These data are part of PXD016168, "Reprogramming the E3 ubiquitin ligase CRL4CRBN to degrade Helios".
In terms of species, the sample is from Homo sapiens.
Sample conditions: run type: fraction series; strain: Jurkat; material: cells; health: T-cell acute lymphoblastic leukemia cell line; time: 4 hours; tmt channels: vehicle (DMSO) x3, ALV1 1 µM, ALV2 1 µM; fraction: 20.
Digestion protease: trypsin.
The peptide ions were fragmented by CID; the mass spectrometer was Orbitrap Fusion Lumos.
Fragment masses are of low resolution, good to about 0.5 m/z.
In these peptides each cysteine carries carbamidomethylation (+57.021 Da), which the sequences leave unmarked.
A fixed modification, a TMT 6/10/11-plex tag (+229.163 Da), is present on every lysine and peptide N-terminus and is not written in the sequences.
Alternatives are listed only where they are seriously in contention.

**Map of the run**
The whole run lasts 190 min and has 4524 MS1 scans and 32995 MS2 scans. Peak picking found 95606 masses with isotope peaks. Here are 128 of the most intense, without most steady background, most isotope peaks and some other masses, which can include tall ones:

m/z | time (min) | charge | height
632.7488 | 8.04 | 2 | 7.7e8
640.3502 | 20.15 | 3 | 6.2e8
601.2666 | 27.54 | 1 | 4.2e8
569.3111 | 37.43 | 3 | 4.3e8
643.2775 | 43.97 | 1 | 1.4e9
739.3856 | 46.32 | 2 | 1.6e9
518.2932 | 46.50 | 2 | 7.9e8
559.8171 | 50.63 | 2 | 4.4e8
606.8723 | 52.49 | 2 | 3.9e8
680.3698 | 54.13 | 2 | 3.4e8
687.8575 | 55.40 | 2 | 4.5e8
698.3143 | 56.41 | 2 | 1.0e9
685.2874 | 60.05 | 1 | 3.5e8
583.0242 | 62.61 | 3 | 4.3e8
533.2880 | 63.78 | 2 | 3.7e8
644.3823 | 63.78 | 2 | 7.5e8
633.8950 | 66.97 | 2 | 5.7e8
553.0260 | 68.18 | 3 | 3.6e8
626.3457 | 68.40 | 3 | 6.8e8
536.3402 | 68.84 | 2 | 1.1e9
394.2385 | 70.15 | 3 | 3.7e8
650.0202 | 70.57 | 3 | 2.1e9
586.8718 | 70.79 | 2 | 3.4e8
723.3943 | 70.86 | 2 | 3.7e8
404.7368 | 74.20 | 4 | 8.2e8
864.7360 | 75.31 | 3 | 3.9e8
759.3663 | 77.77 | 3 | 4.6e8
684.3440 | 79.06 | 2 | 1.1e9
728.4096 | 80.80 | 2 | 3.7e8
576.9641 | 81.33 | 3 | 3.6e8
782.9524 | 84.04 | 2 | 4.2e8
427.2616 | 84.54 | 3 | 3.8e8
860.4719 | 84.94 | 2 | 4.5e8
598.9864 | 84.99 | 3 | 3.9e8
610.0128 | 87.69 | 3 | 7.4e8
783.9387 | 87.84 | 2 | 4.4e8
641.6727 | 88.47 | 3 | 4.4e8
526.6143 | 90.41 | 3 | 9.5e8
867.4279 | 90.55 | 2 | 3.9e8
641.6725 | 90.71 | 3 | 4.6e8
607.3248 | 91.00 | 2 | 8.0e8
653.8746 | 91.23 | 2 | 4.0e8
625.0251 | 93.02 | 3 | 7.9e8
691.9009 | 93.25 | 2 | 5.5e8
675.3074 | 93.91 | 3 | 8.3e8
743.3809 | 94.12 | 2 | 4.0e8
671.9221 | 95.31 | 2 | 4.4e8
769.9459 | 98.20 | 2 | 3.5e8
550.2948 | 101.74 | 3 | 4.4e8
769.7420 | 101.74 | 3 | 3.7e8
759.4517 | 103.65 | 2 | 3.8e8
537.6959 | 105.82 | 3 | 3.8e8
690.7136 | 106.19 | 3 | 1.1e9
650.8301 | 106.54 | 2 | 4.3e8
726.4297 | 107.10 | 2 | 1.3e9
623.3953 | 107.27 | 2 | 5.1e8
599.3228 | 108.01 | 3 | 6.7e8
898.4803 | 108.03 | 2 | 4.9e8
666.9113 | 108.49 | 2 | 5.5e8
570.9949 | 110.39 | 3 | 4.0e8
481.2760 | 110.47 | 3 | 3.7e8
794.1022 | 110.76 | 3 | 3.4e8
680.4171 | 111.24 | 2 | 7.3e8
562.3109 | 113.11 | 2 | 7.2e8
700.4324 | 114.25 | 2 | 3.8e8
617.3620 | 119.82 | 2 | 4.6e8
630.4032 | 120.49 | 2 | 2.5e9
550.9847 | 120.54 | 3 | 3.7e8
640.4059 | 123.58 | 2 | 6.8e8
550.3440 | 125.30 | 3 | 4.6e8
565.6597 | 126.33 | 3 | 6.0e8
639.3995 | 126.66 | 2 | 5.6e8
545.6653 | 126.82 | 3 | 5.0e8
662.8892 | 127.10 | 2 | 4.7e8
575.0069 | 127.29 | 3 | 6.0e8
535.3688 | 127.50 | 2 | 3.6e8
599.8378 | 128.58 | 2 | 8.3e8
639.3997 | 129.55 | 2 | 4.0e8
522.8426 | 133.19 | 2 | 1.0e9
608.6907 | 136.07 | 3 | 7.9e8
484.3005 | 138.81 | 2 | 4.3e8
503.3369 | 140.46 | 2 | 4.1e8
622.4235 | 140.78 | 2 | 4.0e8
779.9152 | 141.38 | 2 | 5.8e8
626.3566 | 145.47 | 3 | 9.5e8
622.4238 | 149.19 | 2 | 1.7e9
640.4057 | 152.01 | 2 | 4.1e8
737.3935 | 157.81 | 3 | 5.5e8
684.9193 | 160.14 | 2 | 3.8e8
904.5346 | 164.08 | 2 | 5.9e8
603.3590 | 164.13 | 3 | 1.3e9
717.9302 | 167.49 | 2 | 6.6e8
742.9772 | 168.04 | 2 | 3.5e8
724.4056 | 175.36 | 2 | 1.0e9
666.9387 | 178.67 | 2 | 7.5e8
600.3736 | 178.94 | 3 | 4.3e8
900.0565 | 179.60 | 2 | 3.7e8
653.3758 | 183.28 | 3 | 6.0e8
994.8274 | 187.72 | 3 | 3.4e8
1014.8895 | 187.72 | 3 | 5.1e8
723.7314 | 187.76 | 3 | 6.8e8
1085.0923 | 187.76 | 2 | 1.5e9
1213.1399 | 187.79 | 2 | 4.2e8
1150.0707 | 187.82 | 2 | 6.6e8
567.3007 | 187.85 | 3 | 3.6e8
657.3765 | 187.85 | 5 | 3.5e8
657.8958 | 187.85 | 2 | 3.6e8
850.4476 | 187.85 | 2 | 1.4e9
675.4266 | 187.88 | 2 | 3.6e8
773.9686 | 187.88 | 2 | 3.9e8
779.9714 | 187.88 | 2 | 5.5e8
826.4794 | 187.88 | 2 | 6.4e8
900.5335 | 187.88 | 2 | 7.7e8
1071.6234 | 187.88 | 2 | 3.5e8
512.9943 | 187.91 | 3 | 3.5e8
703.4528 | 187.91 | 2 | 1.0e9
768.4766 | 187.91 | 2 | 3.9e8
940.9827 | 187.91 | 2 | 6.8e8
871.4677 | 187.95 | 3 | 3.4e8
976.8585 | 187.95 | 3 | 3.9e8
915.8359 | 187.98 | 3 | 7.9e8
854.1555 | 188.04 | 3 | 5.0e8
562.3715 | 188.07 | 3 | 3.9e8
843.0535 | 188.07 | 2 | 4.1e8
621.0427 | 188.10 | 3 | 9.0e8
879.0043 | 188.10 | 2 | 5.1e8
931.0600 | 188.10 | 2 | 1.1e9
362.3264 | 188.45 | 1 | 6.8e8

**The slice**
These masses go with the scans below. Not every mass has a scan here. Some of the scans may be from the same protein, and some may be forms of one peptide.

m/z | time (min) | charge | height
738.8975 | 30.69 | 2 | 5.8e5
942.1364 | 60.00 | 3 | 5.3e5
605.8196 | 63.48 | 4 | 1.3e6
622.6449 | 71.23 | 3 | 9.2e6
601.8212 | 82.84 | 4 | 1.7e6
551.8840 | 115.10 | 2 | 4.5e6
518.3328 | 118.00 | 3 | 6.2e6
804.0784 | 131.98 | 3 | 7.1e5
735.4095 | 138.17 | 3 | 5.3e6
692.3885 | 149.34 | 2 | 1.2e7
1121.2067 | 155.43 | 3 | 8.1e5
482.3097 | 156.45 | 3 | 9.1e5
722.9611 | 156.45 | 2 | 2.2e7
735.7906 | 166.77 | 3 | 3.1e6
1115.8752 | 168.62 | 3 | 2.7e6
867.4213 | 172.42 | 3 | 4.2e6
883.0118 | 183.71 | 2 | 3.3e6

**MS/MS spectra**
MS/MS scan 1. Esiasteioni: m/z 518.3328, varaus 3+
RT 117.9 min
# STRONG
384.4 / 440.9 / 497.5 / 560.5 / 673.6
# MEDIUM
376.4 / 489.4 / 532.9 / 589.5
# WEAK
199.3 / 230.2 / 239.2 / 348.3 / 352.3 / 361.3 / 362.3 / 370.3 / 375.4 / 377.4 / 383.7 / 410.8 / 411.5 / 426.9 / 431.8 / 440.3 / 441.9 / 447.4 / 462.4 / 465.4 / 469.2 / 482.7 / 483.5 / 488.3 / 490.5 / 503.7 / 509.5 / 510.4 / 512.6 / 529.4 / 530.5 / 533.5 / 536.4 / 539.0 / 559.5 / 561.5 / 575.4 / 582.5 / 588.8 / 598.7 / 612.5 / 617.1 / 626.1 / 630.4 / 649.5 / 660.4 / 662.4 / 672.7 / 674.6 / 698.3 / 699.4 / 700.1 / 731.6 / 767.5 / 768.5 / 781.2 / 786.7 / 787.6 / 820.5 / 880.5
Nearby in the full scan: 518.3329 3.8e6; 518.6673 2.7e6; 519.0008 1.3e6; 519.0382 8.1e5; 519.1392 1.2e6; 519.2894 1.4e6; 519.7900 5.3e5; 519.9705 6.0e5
Best hit: GLETHLIALK
Reliability: secure
Fragment annotation: 375.4 is b5-H2O++ | 376.4 is y1 | 377.4 is y1 M+1 | 384.4 is b5++ | 440.9 is b6++ | 462.4 is y6++ | 488.3 is b7-H2O++ | 489.4 is y2 | 490.5 is y2 M+1 | 497.5 is b7++ | 529.4 is b3 | 530.5 is b3 M+1 | 532.9 is b8++ | 560.5 is y3 | 561.5 is y3 M+1 | 589.5 is b9++ | 630.4 is b4 | 673.6 is y4 | 674.6 is y4 M+1 | 767.5 is b5 | 768.5 is b5 M+1 | 786.7 is y5 | 787.6 is y5 M+1

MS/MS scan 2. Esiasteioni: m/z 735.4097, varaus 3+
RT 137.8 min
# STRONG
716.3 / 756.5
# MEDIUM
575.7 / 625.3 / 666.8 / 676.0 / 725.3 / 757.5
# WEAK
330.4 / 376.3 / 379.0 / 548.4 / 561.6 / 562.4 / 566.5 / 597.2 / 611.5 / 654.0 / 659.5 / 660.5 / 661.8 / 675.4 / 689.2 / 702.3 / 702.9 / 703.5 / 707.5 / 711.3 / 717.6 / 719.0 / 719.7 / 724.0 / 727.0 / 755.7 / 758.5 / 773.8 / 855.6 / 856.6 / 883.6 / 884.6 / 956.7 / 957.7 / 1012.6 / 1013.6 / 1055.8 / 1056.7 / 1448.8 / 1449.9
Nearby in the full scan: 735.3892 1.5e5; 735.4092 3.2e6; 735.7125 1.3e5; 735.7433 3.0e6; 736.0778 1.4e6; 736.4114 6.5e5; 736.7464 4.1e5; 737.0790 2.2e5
Best hit: DLPVNDEHVTVPPWK
Reliability: secure
Fragment annotation: 376.3 is y1 | 379.0 is y4++ | 562.4 is y2 | 575.7 is b8++ | 625.3 is b9++ | 659.5 is y3 | 660.5 is y3 M+1 | 666.8 is b10-H2O++ or b10-NH3++ | 675.4 is b10++ | 716.3 is b11-H2O++ or b11-NH3++ | 719.0 is y10++ | 725.3 is b11++ | 756.5 is y4 | 757.5 is y4 M+1 | 855.6 is y5 | 883.6 is b6 | 884.6 is b6 M+1 | 956.7 is y6 | 1012.6 is b7 | 1055.8 is y7 | 1448.8 is b11

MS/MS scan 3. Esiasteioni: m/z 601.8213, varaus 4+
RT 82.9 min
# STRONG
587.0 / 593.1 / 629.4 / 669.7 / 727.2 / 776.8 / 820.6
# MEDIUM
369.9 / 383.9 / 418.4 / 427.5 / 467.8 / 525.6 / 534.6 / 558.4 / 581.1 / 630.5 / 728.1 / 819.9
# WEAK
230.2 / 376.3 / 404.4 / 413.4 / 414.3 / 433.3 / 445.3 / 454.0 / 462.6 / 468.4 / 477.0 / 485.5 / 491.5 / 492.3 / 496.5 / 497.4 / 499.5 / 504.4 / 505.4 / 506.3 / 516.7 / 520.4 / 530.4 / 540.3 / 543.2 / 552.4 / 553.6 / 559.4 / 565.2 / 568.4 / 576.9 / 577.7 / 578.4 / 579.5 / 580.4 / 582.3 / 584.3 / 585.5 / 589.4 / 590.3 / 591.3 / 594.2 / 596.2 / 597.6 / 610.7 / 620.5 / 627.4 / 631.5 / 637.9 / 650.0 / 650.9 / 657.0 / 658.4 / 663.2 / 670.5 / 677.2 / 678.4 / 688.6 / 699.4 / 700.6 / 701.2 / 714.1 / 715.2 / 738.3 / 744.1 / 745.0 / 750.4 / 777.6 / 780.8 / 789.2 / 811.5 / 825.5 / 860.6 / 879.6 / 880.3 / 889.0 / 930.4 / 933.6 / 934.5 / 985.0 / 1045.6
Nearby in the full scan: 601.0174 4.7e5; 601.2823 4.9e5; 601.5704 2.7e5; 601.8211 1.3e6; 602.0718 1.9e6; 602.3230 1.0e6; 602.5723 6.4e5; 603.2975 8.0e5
Best hit: QSLAHSVDFTRPGTASTMLR
Reliability: secure
Fragment annotation: 383.9 is b5++ | 427.5 is b6++ | 445.3 is b2 | 520.4 is y4 | 530.4 is a3 | 534.6 is b8++ | 558.4 is b3 | 559.4 is b3 M+1 | 590.3 is y5-NH3 | 593.1 is y16+++ | 596.2 is y11++ | 597.6 is p-H2O++++ | 629.4 is b4 | 630.5 is b4 M+1 | 658.4 is b10++ | 669.7 is y12++ | 727.2 is y13++ | 776.8 is y14++ | 819.9 is y15++ | 933.6 is y9

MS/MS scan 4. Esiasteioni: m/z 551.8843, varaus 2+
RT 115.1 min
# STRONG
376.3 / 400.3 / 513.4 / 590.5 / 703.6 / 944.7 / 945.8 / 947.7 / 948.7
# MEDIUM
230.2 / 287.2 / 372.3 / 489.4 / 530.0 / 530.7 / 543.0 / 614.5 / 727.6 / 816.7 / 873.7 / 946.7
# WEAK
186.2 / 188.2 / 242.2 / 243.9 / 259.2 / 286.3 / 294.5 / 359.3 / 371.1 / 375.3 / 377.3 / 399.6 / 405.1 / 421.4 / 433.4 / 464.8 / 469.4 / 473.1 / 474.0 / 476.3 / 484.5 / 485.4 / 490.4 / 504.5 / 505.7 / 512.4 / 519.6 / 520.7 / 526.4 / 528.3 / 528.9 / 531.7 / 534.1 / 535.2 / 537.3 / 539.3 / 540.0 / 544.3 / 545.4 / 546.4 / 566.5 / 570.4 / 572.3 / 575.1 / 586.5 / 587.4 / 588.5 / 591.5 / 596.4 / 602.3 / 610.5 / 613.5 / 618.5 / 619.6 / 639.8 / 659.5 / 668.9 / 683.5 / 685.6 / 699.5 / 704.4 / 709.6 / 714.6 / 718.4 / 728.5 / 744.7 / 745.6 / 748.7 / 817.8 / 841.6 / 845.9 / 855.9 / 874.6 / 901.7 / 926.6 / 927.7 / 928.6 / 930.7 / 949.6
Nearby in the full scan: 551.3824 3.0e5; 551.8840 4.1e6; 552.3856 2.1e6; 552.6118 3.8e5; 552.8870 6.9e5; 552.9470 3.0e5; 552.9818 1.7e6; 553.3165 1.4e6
Best hit: no peptide assigned

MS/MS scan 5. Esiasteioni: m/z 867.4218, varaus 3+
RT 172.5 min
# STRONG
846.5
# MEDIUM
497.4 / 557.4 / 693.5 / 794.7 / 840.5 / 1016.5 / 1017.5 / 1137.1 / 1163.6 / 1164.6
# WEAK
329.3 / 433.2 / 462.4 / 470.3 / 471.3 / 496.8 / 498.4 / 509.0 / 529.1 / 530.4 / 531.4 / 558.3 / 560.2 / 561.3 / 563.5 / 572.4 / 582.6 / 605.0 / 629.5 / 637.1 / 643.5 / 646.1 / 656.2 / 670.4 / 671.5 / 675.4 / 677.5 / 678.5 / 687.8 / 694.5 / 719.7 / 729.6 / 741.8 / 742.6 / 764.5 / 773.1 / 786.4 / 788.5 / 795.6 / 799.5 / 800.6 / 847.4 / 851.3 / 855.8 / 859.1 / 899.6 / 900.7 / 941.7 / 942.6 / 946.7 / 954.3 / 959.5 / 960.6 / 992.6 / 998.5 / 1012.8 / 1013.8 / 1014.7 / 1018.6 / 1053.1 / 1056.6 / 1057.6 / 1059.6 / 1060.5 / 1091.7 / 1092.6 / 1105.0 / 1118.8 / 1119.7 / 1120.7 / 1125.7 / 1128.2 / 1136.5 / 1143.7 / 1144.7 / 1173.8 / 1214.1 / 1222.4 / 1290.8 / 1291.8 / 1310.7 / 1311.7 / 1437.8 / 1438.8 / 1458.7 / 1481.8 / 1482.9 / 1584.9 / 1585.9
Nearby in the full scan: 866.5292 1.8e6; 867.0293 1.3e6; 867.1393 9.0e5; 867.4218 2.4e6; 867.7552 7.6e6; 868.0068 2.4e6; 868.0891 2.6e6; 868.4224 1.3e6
Best hit: VPAPVTM[Oxidation]DSFFFGCELSGHTR
Reliability: secure
Fragment annotation: 329.3 is b1 | 470.3 is y4 | 471.3 is y4 M+1 | 497.4 is b3 | 498.4 is b3 M+1 | 557.4 is y5 | 558.3 is y5 M+1 | 582.6 is y10++ | 637.1 is b10-H2O++ or y16+++ | 656.2 is y11++ | 670.4 is y6 | 671.5 is y6 M+1 | 693.5 is b5 | 694.5 is b5 M+1 | 794.7 is b6 | 795.6 is b6 M+1 | 799.5 is y7 | 941.7 is b7 | 959.5 is y8 | 960.6 is y8 M+1 | 998.5 is y9-H2O | 1016.5 is y9 | 1017.5 is y9 M+1 | 1056.6 is b8 | 1125.7 is b9-H2O | 1143.7 is b9 | 1144.7 is b9 M+1 | 1163.6 is y10 | 1164.6 is y10 M+1 | 1290.8 is b10 | 1291.8 is b10 M+1 | 1310.7 is y11 | 1311.7 is y11 M+1 | 1437.8 is b11 | 1584.9 is b12

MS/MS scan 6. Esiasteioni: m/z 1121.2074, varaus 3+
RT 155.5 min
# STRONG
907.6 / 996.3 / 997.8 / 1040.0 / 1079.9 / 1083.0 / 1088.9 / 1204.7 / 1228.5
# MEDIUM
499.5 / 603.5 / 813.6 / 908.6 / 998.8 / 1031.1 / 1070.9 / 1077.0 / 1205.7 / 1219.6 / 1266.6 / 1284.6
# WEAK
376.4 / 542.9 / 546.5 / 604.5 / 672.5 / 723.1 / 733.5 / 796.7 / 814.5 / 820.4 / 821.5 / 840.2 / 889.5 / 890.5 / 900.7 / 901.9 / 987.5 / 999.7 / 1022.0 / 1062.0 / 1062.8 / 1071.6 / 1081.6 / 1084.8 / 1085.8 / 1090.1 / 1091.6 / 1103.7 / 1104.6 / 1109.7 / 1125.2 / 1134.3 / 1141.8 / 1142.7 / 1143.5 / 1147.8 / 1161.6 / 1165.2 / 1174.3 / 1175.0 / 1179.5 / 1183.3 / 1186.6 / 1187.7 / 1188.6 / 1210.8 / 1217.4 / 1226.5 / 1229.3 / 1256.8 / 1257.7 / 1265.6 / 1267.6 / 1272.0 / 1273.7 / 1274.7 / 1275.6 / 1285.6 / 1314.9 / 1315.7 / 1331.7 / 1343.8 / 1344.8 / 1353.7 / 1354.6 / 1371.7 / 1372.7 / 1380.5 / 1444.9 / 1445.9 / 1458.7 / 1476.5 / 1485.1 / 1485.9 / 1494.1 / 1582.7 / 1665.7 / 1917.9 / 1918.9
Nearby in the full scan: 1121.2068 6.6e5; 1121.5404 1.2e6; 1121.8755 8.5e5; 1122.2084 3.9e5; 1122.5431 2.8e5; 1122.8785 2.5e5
Best hit: M[Oxidation]QNNSSPSIS[Phospho]PNTSFTSDGSPSPLGGIK
Reliability: favoured
Competing matches: M[Oxidation]QNNSSPS[Phospho]ISPNTSFTSDGSPSPLGGIK (outside chance); M[Oxidation]QNNSS[Phospho]PSISPNTSFTSDGSPSPLGGIK (outside chance)
Same sequence; the site is what is uncertain.
Fragment annotation, assuming the first: 376.4 is y1 | 499.5 is y8++ | 546.5 is y3 | 603.5 is y4 | 604.5 is y4 M+1 | 672.5 is y12++ | 723.1 is y13++ | 733.5 is b4 | 796.7 is y14++ | 813.6 is y6 | 814.5 is y6 M+1 | 820.4 is b5 | 821.5 is b5 M+1 | 840.2 is y15++ | 889.5 is b6-H2O | 900.7 is y7 | 907.6 is b6 | 908.6 is b6 M+1 | 987.5 is b7-NH3 | 996.3 is y18++ | 997.8 is y8 | 998.8 is y8 M+1 | 1062.0 is b18-H3PO4++ | 1079.9 is y19++ | 1084.8 is y9 | 1085.8 is y9 M+1 | 1088.9 is p-H3PO4+++ | 1091.6 is b8 | 1134.3 is b20-H3PO4++ | 1141.8 is y10 | 1142.7 is y10 M+1 | 1174.3 is b20-H2O++ | 1186.6 is b9-H2O | 1204.7 is b9 | 1205.7 is b9 M+1 | 1228.5 is y22++ | 1256.8 is y11 | 1257.7 is y11 M+1 | 1272.0 is y23++ | 1273.7 is b10-H3PO4 | 1343.8 is y12 | 1344.8 is y12 M+1 | 1353.7 is b10-H2O | 1380.5 is b24++ or y26-H3PO4++ | 1444.9 is y13 or b27-H3PO4++ | 1494.1 is b27++ | 1582.7 is b12 | 1665.7 is b13-H2O | 1917.9 is b15 | 1918.9 is b15 M+1

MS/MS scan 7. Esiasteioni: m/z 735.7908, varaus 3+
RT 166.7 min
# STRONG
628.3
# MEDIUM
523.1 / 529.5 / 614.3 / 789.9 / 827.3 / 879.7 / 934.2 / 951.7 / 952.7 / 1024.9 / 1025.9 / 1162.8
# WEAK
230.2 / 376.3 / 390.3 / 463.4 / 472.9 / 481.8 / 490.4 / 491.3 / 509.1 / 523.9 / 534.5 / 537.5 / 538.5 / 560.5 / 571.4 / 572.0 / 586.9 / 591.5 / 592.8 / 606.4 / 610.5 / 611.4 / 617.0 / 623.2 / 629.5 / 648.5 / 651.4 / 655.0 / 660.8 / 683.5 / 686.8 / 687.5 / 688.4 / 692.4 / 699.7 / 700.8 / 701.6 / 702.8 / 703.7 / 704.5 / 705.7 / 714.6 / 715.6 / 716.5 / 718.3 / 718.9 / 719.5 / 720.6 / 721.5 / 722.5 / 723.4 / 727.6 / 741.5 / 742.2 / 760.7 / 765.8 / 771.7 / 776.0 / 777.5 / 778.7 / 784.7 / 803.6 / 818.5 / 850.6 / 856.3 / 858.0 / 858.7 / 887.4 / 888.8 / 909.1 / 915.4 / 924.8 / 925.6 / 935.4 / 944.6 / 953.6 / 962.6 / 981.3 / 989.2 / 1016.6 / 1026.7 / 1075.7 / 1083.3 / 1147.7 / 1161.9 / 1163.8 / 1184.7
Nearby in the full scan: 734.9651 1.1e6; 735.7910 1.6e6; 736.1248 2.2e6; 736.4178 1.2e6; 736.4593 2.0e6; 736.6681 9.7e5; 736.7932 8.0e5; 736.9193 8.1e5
Best hit: CTPVKPIPIIPTALAR
Reliability: secure
Fragment annotation: 390.3 is b1 | 463.4 is a2 | 491.3 is b2 | 523.1 is b5++ | 560.5 is a3 | 628.3 is y6 or b7++ | 687.5 is b4 | 688.4 is b4 M+1 | 741.5 is y7 | 789.9 is b10++ | 879.7 is b12-H2O++ | 951.7 is y9 | 1161.9 is y11

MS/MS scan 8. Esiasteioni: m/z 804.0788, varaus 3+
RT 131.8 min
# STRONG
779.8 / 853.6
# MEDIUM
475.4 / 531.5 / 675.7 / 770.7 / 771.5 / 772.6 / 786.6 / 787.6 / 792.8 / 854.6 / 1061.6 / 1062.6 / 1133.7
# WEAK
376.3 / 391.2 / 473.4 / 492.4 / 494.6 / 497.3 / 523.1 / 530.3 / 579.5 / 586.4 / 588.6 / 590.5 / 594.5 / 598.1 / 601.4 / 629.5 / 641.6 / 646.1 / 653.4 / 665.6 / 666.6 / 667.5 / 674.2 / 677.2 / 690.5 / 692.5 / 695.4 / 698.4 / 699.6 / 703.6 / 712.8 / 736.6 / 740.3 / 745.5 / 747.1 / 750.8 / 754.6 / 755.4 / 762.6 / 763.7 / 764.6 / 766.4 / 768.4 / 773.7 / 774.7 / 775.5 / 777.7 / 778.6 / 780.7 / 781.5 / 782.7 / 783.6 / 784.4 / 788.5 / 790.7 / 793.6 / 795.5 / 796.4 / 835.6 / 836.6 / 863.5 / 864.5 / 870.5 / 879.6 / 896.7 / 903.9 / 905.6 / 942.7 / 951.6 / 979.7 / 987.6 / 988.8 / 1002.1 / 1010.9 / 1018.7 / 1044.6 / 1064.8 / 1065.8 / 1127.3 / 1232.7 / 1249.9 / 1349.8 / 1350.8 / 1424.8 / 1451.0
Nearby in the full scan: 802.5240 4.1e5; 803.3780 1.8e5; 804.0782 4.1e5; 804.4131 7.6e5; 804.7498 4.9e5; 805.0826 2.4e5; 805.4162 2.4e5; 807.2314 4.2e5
Best hit: FLYTVPNGNNPTGNSLTSER
Reliability: secure
Fragment annotation: 391.2 is y3 | 475.4 is y4-NH3 | 492.4 is y4 | 531.5 is y10++ | 653.4 is b3 | 666.6 is b10-H2O++ | 674.2 is y13++ | 675.7 is b10++ | 692.5 is y6 | 754.6 is b4 | 755.4 is b4 M+1 | 770.7 is y15-H2O++ | 779.8 is y15++ | 835.6 is b5-H2O | 836.6 is b5-H2O M+1 | 853.6 is b5 | 854.6 is b5 M+1 | 863.5 is y8 | 864.5 is y8 M+1 | 879.6 is y17++ | 1061.6 is y10 | 1062.6 is y10 M+1 | 1064.8 is b7 | 1349.8 is b10

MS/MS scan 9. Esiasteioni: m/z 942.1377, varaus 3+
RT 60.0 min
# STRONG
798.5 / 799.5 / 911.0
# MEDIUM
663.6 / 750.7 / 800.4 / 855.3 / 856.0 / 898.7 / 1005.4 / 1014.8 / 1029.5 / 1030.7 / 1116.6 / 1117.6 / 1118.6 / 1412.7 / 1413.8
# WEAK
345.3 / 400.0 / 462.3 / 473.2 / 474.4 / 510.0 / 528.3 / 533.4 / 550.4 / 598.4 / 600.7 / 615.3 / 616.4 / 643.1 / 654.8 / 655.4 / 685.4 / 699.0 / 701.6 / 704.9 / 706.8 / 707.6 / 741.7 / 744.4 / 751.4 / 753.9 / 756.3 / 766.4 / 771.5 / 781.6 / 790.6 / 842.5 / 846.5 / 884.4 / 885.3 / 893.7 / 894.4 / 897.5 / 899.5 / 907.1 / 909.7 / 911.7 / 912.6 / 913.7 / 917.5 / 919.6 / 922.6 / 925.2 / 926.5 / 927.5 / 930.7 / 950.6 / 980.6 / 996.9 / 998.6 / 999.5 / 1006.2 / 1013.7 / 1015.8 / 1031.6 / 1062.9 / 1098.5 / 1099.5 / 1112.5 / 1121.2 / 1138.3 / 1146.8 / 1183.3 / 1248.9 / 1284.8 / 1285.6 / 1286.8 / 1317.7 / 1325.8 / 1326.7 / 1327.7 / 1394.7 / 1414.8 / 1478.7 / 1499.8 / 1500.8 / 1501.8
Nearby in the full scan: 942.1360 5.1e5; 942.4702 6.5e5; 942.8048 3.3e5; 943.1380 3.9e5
Best hit: DQPDGSSLSPAQSPSQSQPPAASSLR
Reliability: secure
Fragment annotation: 345.3 is b1 | 400.0 is y8++ | 462.3 is y4 | 473.2 is b2 | 533.4 is y5 | 663.6 is y13++ | 685.4 is b4 | 701.6 is y7 | 750.7 is b13++ | 798.5 is y8 | 799.5 is y8 M+1 | 842.5 is b15++ | 855.3 is y17++ | 898.7 is y18++ | 926.5 is y9 | 998.6 is y20++ | 1013.7 is y10 | 1029.5 is b8 | 1030.7 is b8 M+1 | 1099.5 is b9-NH3 | 1116.6 is b9 | 1284.8 is b11 | 1285.6 is b11 M+1 | 1412.7 is b12 or y14 | 1499.8 is b13

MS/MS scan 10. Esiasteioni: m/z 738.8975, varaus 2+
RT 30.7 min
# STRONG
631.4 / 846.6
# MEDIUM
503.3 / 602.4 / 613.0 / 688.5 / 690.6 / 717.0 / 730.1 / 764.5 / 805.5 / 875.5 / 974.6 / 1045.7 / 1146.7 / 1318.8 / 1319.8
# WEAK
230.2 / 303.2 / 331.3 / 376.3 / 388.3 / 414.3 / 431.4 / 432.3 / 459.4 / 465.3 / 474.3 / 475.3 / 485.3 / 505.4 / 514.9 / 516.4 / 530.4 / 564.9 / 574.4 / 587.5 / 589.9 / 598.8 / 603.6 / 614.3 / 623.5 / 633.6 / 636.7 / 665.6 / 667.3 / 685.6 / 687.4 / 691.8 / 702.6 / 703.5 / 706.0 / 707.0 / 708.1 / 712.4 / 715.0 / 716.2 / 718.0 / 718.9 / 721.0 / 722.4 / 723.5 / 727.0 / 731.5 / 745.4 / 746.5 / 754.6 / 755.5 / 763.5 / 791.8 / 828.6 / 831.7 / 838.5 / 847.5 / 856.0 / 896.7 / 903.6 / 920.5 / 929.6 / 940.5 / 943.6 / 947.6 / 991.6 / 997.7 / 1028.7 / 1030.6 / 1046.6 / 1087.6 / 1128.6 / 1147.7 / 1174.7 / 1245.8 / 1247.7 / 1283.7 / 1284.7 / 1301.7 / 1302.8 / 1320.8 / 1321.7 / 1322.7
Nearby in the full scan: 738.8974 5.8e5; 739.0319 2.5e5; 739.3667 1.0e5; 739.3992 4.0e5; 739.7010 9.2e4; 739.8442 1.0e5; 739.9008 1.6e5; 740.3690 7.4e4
Best hit: TTAVEDTVQAGR
Reliability: secure
Fragment annotation: 331.3 is b1 | 431.4 is y4 | 432.3 is b2 | 475.3 is a3 | 485.3 is b3-H2O | 503.3 is b3 | 530.4 is y5 | 574.4 is a4 | 602.4 is b4 | 603.6 is b4 M+1 | 631.4 is y6 | 703.5 is a5 | 730.1 is p-H2O++ | 731.5 is b5 | 746.5 is y7 | 828.6 is b6-H2O | 846.6 is b6 | 847.5 is b6 M+1 | 875.5 is y8 | 929.6 is b7-H2O | 947.6 is b7 | 974.6 is y9 | 1028.7 is b8-H2O | 1045.7 is y10 | 1128.6 is y11-H2O | 1146.7 is y11 | 1147.7 is y11 M+1 | 1174.7 is b9 | 1245.8 is b10 | 1302.8 is b11

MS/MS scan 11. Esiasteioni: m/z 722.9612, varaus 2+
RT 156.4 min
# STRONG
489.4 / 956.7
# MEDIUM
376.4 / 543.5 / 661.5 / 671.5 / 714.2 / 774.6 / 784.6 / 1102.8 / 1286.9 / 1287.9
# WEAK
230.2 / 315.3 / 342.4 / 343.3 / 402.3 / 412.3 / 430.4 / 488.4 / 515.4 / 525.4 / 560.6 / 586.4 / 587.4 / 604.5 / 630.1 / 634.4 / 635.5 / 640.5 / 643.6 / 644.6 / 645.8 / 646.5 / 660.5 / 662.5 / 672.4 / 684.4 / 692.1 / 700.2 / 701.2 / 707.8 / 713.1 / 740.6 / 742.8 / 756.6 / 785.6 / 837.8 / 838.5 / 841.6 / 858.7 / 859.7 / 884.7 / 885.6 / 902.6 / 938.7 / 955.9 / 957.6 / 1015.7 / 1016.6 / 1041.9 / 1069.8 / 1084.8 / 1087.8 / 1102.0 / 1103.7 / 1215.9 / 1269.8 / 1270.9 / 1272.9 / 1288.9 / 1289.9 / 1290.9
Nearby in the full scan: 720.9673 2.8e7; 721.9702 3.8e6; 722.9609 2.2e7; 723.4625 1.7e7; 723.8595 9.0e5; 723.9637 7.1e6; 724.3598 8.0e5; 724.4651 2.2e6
Best hit: ISLQIGDIK
Reliability: secure
Fragment annotation: 315.3 is a1 | 343.3 is b1 | 376.4 is y1 | 430.4 is b2 | 489.4 is y2 | 515.4 is a3 | 525.4 is b3-H2O | 543.5 is b3 | 604.5 is y3 | 661.5 is y4 | 662.5 is y4 M+1 | 671.5 is b4 | 672.4 is b4 M+1 | 714.2 is p-H2O++ | 774.6 is y5 | 784.6 is b5 | 785.6 is b5 M+1 | 841.6 is b6 | 884.7 is y6-H2O | 885.6 is y6-NH3 | 902.6 is y6 | 956.7 is b7 | 957.6 is b7 M+1 | 1015.7 is y7 | 1016.6 is y7 M+1 | 1069.8 is b8 | 1102.8 is y8 | 1103.7 is y8 M+1

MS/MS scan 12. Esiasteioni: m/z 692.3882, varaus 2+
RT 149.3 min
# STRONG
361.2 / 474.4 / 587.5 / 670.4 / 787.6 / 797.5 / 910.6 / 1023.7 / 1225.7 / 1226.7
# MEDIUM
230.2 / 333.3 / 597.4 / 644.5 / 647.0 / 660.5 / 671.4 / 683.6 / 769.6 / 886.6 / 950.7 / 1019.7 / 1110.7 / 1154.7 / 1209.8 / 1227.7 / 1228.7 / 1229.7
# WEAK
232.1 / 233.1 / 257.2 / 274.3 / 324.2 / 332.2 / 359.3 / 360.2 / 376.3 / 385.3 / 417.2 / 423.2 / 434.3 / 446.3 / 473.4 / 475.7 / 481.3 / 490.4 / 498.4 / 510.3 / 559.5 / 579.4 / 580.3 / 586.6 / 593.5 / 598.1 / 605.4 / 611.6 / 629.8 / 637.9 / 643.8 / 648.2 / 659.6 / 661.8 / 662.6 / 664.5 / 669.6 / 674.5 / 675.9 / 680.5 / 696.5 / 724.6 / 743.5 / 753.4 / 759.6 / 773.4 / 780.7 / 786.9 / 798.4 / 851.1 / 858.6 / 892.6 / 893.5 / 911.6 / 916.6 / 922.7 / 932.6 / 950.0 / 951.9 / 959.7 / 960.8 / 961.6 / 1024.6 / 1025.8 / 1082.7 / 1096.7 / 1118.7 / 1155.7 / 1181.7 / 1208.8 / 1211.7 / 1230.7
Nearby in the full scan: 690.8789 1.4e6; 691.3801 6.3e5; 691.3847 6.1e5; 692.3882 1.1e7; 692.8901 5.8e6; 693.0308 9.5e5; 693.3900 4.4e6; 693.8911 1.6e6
Best hit: MLLTVYCVR
Reliability: probable
Competing matches: MLITVYCVR (outside chance)
I/L variants: identical fragment masses.
Fragment annotation, assuming the first: 274.3 is y2 | 333.3 is a1 | 361.2 is b1 | 417.2 is y3-NH3 | 434.3 is y3 | 446.3 is a2 | 474.4 is b2 | 559.5 is a3 | 579.4 is y4-H2O | 580.3 is y4-NH3 | 587.5 is b3 | 597.4 is y4 | 683.6 is p-H2O++ | 696.5 is y5 | 759.6 is a5 | 769.6 is b5-H2O | 787.6 is b5 | 797.5 is y6 | 798.4 is y6 M+1 | 892.6 is y7-H2O | 910.6 is y7 | 911.6 is y7 M+1 | 922.7 is a6 | 932.6 is b6-H2O | 950.7 is b6 | 951.9 is b6 M+1 | 1023.7 is y8 | 1024.6 is y8 M+1 | 1082.7 is a7 | 1110.7 is b7 | 1181.7 is a8 | 1209.8 is b8

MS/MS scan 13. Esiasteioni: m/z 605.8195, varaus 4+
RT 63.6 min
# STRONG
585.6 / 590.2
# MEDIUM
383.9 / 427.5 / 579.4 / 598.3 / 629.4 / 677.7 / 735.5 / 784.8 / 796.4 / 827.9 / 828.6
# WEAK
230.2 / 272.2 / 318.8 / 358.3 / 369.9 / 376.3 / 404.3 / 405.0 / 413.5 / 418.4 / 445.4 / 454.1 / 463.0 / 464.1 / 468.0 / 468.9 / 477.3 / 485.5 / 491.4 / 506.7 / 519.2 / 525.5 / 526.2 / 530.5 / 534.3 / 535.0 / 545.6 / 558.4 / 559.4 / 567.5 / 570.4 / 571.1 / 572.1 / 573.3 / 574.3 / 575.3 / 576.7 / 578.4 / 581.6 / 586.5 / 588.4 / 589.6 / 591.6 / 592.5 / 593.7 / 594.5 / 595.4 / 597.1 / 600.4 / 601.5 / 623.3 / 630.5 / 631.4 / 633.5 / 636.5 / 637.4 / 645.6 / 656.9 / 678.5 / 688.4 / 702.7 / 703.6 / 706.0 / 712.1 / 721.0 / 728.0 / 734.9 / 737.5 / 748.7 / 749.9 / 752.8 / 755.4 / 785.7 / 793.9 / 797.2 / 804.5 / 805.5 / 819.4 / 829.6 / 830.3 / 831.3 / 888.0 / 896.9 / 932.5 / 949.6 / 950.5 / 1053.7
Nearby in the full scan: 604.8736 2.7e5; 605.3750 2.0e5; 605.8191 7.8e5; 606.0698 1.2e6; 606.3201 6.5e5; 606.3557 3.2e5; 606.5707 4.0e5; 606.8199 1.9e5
Relative to scan 3, the neutral mass is about 15.99 Da heavier. Recurring here: scan 3's b2, b3, b4, b5++ and b6++. Shifted by that mass, divided by the ion's charge: scan 3's y12++ to 677.7, y13++ to 734.9, y15++ to 827.9, y16+++ to 598.3.
Best hit: QSLAHSVDFTRPGTASTM[Oxidation]LR
Reliability: secure
Fragment annotation: 383.9 is b5++ | 427.5 is b6++ | 445.4 is b2 | 558.4 is b3 | 559.4 is b3 M+1 | 598.3 is y16+++ | 623.3 is y5 | 629.4 is b4 | 630.5 is b4 M+1 | 677.7 is y12++ | 734.9 is y13++ | 784.8 is y14++ or b12++ | 827.9 is y15++

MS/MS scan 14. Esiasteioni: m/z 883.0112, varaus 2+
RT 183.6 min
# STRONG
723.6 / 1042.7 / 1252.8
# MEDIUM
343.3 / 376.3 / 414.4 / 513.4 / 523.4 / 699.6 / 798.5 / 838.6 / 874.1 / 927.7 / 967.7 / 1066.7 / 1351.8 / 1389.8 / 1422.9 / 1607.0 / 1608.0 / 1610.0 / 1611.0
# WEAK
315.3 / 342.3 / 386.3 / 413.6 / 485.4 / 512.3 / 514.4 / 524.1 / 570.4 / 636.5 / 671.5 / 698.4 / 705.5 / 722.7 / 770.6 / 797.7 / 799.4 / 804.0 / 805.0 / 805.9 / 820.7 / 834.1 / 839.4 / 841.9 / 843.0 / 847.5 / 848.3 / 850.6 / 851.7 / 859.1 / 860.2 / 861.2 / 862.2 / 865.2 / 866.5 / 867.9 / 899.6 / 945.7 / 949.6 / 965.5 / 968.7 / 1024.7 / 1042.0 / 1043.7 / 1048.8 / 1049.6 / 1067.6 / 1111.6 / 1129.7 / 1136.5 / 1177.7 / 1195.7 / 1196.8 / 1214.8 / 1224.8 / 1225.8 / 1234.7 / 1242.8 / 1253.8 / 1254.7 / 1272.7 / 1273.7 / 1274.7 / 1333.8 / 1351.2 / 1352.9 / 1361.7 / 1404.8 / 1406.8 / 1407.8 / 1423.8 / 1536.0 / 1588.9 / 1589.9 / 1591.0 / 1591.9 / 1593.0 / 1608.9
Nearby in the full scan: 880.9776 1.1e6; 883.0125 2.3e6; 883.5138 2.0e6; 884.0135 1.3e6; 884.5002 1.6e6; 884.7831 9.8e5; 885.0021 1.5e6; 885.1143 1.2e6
Best hit: LAVGEVEDSIFK
Reliability: secure
Fragment annotation: 315.3 is a1 | 343.3 is b1 | 376.3 is y1 | 386.3 is a2 | 414.4 is b2 | 485.4 is a3 | 513.4 is b3 | 514.4 is b3 M+1 | 523.4 is y2 | 570.4 is b4 | 636.5 is y3 | 671.5 is a5 | 699.6 is b5 | 705.5 is y4-H2O | 723.6 is y4 | 770.6 is a6 | 798.5 is b6 | 799.4 is b6 M+1 | 838.6 is y5 | 839.4 is y5 M+1 | 874.1 is p-H2O++ | 927.7 is b7 | 949.6 is y6-H2O | 967.7 is y6 | 968.7 is y6 M+1 | 1024.7 is b8-H2O | 1042.7 is b8 | 1043.7 is b8 M+1 | 1066.7 is y7 | 1067.6 is y7 M+1 | 1111.6 is b9-H2O | 1129.7 is b9 | 1177.7 is y8-H2O | 1195.7 is y8 | 1196.8 is y8 M+1 | 1214.8 is a10 | 1224.8 is b10-H2O | 1225.8 is b10-H2O M+1 | 1234.7 is y9-H2O | 1242.8 is b10 | 1252.8 is y9 | 1253.8 is y9 M+1 | 1351.8 is y10 | 1352.9 is y10 M+1 | 1361.7 is a11 | 1389.8 is b11 | 1422.9 is y11 | 1423.8 is y11 M+1

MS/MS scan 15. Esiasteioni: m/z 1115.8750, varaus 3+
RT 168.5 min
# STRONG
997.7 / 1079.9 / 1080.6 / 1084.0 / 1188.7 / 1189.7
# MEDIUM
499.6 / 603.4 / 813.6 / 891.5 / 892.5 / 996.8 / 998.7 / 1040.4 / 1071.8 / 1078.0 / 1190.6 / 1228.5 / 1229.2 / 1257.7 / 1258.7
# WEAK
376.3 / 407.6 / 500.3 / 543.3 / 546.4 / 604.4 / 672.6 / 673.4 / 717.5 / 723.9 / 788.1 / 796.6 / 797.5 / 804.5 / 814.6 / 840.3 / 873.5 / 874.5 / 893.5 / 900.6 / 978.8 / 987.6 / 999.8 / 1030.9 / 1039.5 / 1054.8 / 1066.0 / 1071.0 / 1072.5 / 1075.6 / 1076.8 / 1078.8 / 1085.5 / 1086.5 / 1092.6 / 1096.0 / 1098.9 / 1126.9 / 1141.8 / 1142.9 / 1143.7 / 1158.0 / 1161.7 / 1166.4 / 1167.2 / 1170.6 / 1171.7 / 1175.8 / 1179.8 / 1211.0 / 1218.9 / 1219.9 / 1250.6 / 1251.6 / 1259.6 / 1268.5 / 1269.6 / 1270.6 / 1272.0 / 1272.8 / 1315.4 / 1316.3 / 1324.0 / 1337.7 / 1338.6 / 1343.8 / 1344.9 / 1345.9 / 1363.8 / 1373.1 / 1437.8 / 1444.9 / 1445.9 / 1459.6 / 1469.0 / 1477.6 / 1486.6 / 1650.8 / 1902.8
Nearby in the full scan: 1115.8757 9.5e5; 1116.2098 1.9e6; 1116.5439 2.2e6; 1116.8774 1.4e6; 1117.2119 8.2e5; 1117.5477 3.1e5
Best hit: MQNNSSPSISPNTS[Phospho]FTSDGSPSPLGGIK
Reliability: outside chance
Competing matches: MQNNSSPSISPNT[Phospho]SFTSDGSPSPLGGIK (outside chance); MQNNSSPSISPNTSFT[Phospho]SDGSPSPLGGIK (outside chance); MQNNSSPSISPNTSFTSDGS[Phospho]PSPLGGIK (outside chance)
Same sequence; the site is what is uncertain.
Fragment annotation, assuming the first: 376.3 is y1 | 499.6 is y8++ | 546.4 is y3 | 603.4 is b3 or y4 | 672.6 is y12++ | 717.5 is b4 | 804.5 is b5 | 813.6 is y6 | 814.6 is y6 M+1 | 873.5 is b6-H2O | 874.5 is b6-NH3 | 891.5 is b6 | 892.5 is b6 M+1 | 900.6 is y7 | 987.6 is y17++ | 996.8 is b17-H3PO4++ | 997.7 is y8 | 998.7 is y8 M+1 | 1075.6 is b8 | 1076.8 is b8 M+1 | 1079.9 is y19++ | 1141.8 is y10 | 1142.9 is y10 M+1 | 1171.7 is b9-NH3 | 1179.8 is y21++ | 1188.7 is b9 | 1189.7 is b9 M+1 | 1228.5 is y22++ | 1257.7 is b10-H2O | 1258.7 is b10-NH3 | 1259.6 is b10-NH3 M+1 | 1343.8 is y12 | 1344.9 is y12 M+1 | 1444.9 is y13 | 1486.6 is b12

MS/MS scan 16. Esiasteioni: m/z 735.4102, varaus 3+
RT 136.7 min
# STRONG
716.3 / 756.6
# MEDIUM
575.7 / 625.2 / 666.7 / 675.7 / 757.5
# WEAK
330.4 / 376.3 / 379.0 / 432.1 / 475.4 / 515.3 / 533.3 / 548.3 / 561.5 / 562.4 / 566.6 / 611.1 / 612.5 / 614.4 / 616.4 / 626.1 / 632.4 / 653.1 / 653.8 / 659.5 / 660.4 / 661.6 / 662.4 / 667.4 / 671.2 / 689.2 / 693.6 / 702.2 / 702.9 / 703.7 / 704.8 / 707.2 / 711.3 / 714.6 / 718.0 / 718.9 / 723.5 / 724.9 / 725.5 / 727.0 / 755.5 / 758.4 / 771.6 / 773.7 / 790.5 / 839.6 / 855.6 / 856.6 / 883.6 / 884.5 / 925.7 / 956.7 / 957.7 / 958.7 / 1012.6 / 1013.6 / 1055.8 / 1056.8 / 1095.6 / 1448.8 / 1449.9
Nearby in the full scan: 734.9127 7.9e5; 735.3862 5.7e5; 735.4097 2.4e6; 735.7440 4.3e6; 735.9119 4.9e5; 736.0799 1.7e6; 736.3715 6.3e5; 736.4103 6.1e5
The same precursor as scan 2. The peaks in common include that scan's b11++, y1, y3, y4, y4++, y5, y6 and y7.
Best hit: DLPVNDEHVTVPPWK
Reliability: secure
Fragment annotation: 376.3 is y1 | 379.0 is y4++ | 575.7 is b8++ | 625.2 is b9++ | 659.5 is y3 | 660.4 is y3 M+1 | 666.7 is b10-H2O++ | 675.7 is b10++ | 716.3 is b11-H2O++ or b11-NH3++ | 724.9 is b11++ | 756.6 is y4 | 757.5 is y4 M+1 | 773.7 is b12++ | 855.6 is y5 | 856.6 is y5 M+1 | 883.6 is b6 | 956.7 is y6 | 957.7 is y6 M+1 | 1012.6 is b7 | 1013.6 is b7 M+1 | 1055.8 is y7 | 1056.8 is y7 M+1 | 1448.8 is b11

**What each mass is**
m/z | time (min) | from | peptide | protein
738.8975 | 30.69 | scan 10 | TTAVEDTVQAGR | STIL
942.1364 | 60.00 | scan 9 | DQPDGSSLSPAQSPSQSQPPAASSLR | MPRIP
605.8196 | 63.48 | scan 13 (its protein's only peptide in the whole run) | QSLAHSVDFTRPGTASTM[Oxidation]LR | ARMC9 (rests on one peptide)
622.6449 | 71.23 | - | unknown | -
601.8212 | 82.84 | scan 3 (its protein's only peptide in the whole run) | QSLAHSVDFTRPGTASTMLR | ARMC9 (rests on one peptide)
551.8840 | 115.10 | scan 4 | unknown | -
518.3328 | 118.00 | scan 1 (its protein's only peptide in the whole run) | GLETHLIALK | NAA25 (rests on one peptide)
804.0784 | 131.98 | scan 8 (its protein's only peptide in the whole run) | FLYTVPNGNNPTGNSLTSER | AADAT (rests on one peptide)
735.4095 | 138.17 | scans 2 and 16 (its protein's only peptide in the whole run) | DLPVNDEHVTVPPWK | CCNA2 (rests on one peptide)
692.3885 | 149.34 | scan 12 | MLLTVYCVR | DDI2 (or a close relative)
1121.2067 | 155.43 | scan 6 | M[Oxidation]QNNSSPSIS[Phospho]PNTSFTSDGSPSPLGGIK (site uncertain) | XRN2
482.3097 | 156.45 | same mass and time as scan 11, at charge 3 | ISLQIGDIK | TRAPPC12
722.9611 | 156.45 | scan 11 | ISLQIGDIK | TRAPPC12
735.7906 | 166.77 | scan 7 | CTPVKPIPIIPTALAR | STIL
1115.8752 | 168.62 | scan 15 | MQNNSSPSISPNTS[Phospho]FTSDGSPSPLGGIK (only a guess) | XRN2, if the peptide is right
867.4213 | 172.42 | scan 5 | VPAPVTM[Oxidation]DSFFFGCELSGHTR | NPM3
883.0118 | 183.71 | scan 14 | LAVGEVEDSIFK | XRN2

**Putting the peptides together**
- Scans 6 and 14: 2 peptides of 5'-3' exoribonuclease 2 (XRN2, Q9H0D6). These scans cover residues 394-405 and 466-493 of its 950 residues. Scan 15 may belong here too.
- Scans 7 and 10: 2 peptides of SCL-interrupting locus protein (STIL, Q15468). These scans cover residues 201-216 and 756-767 of its 1287 residues.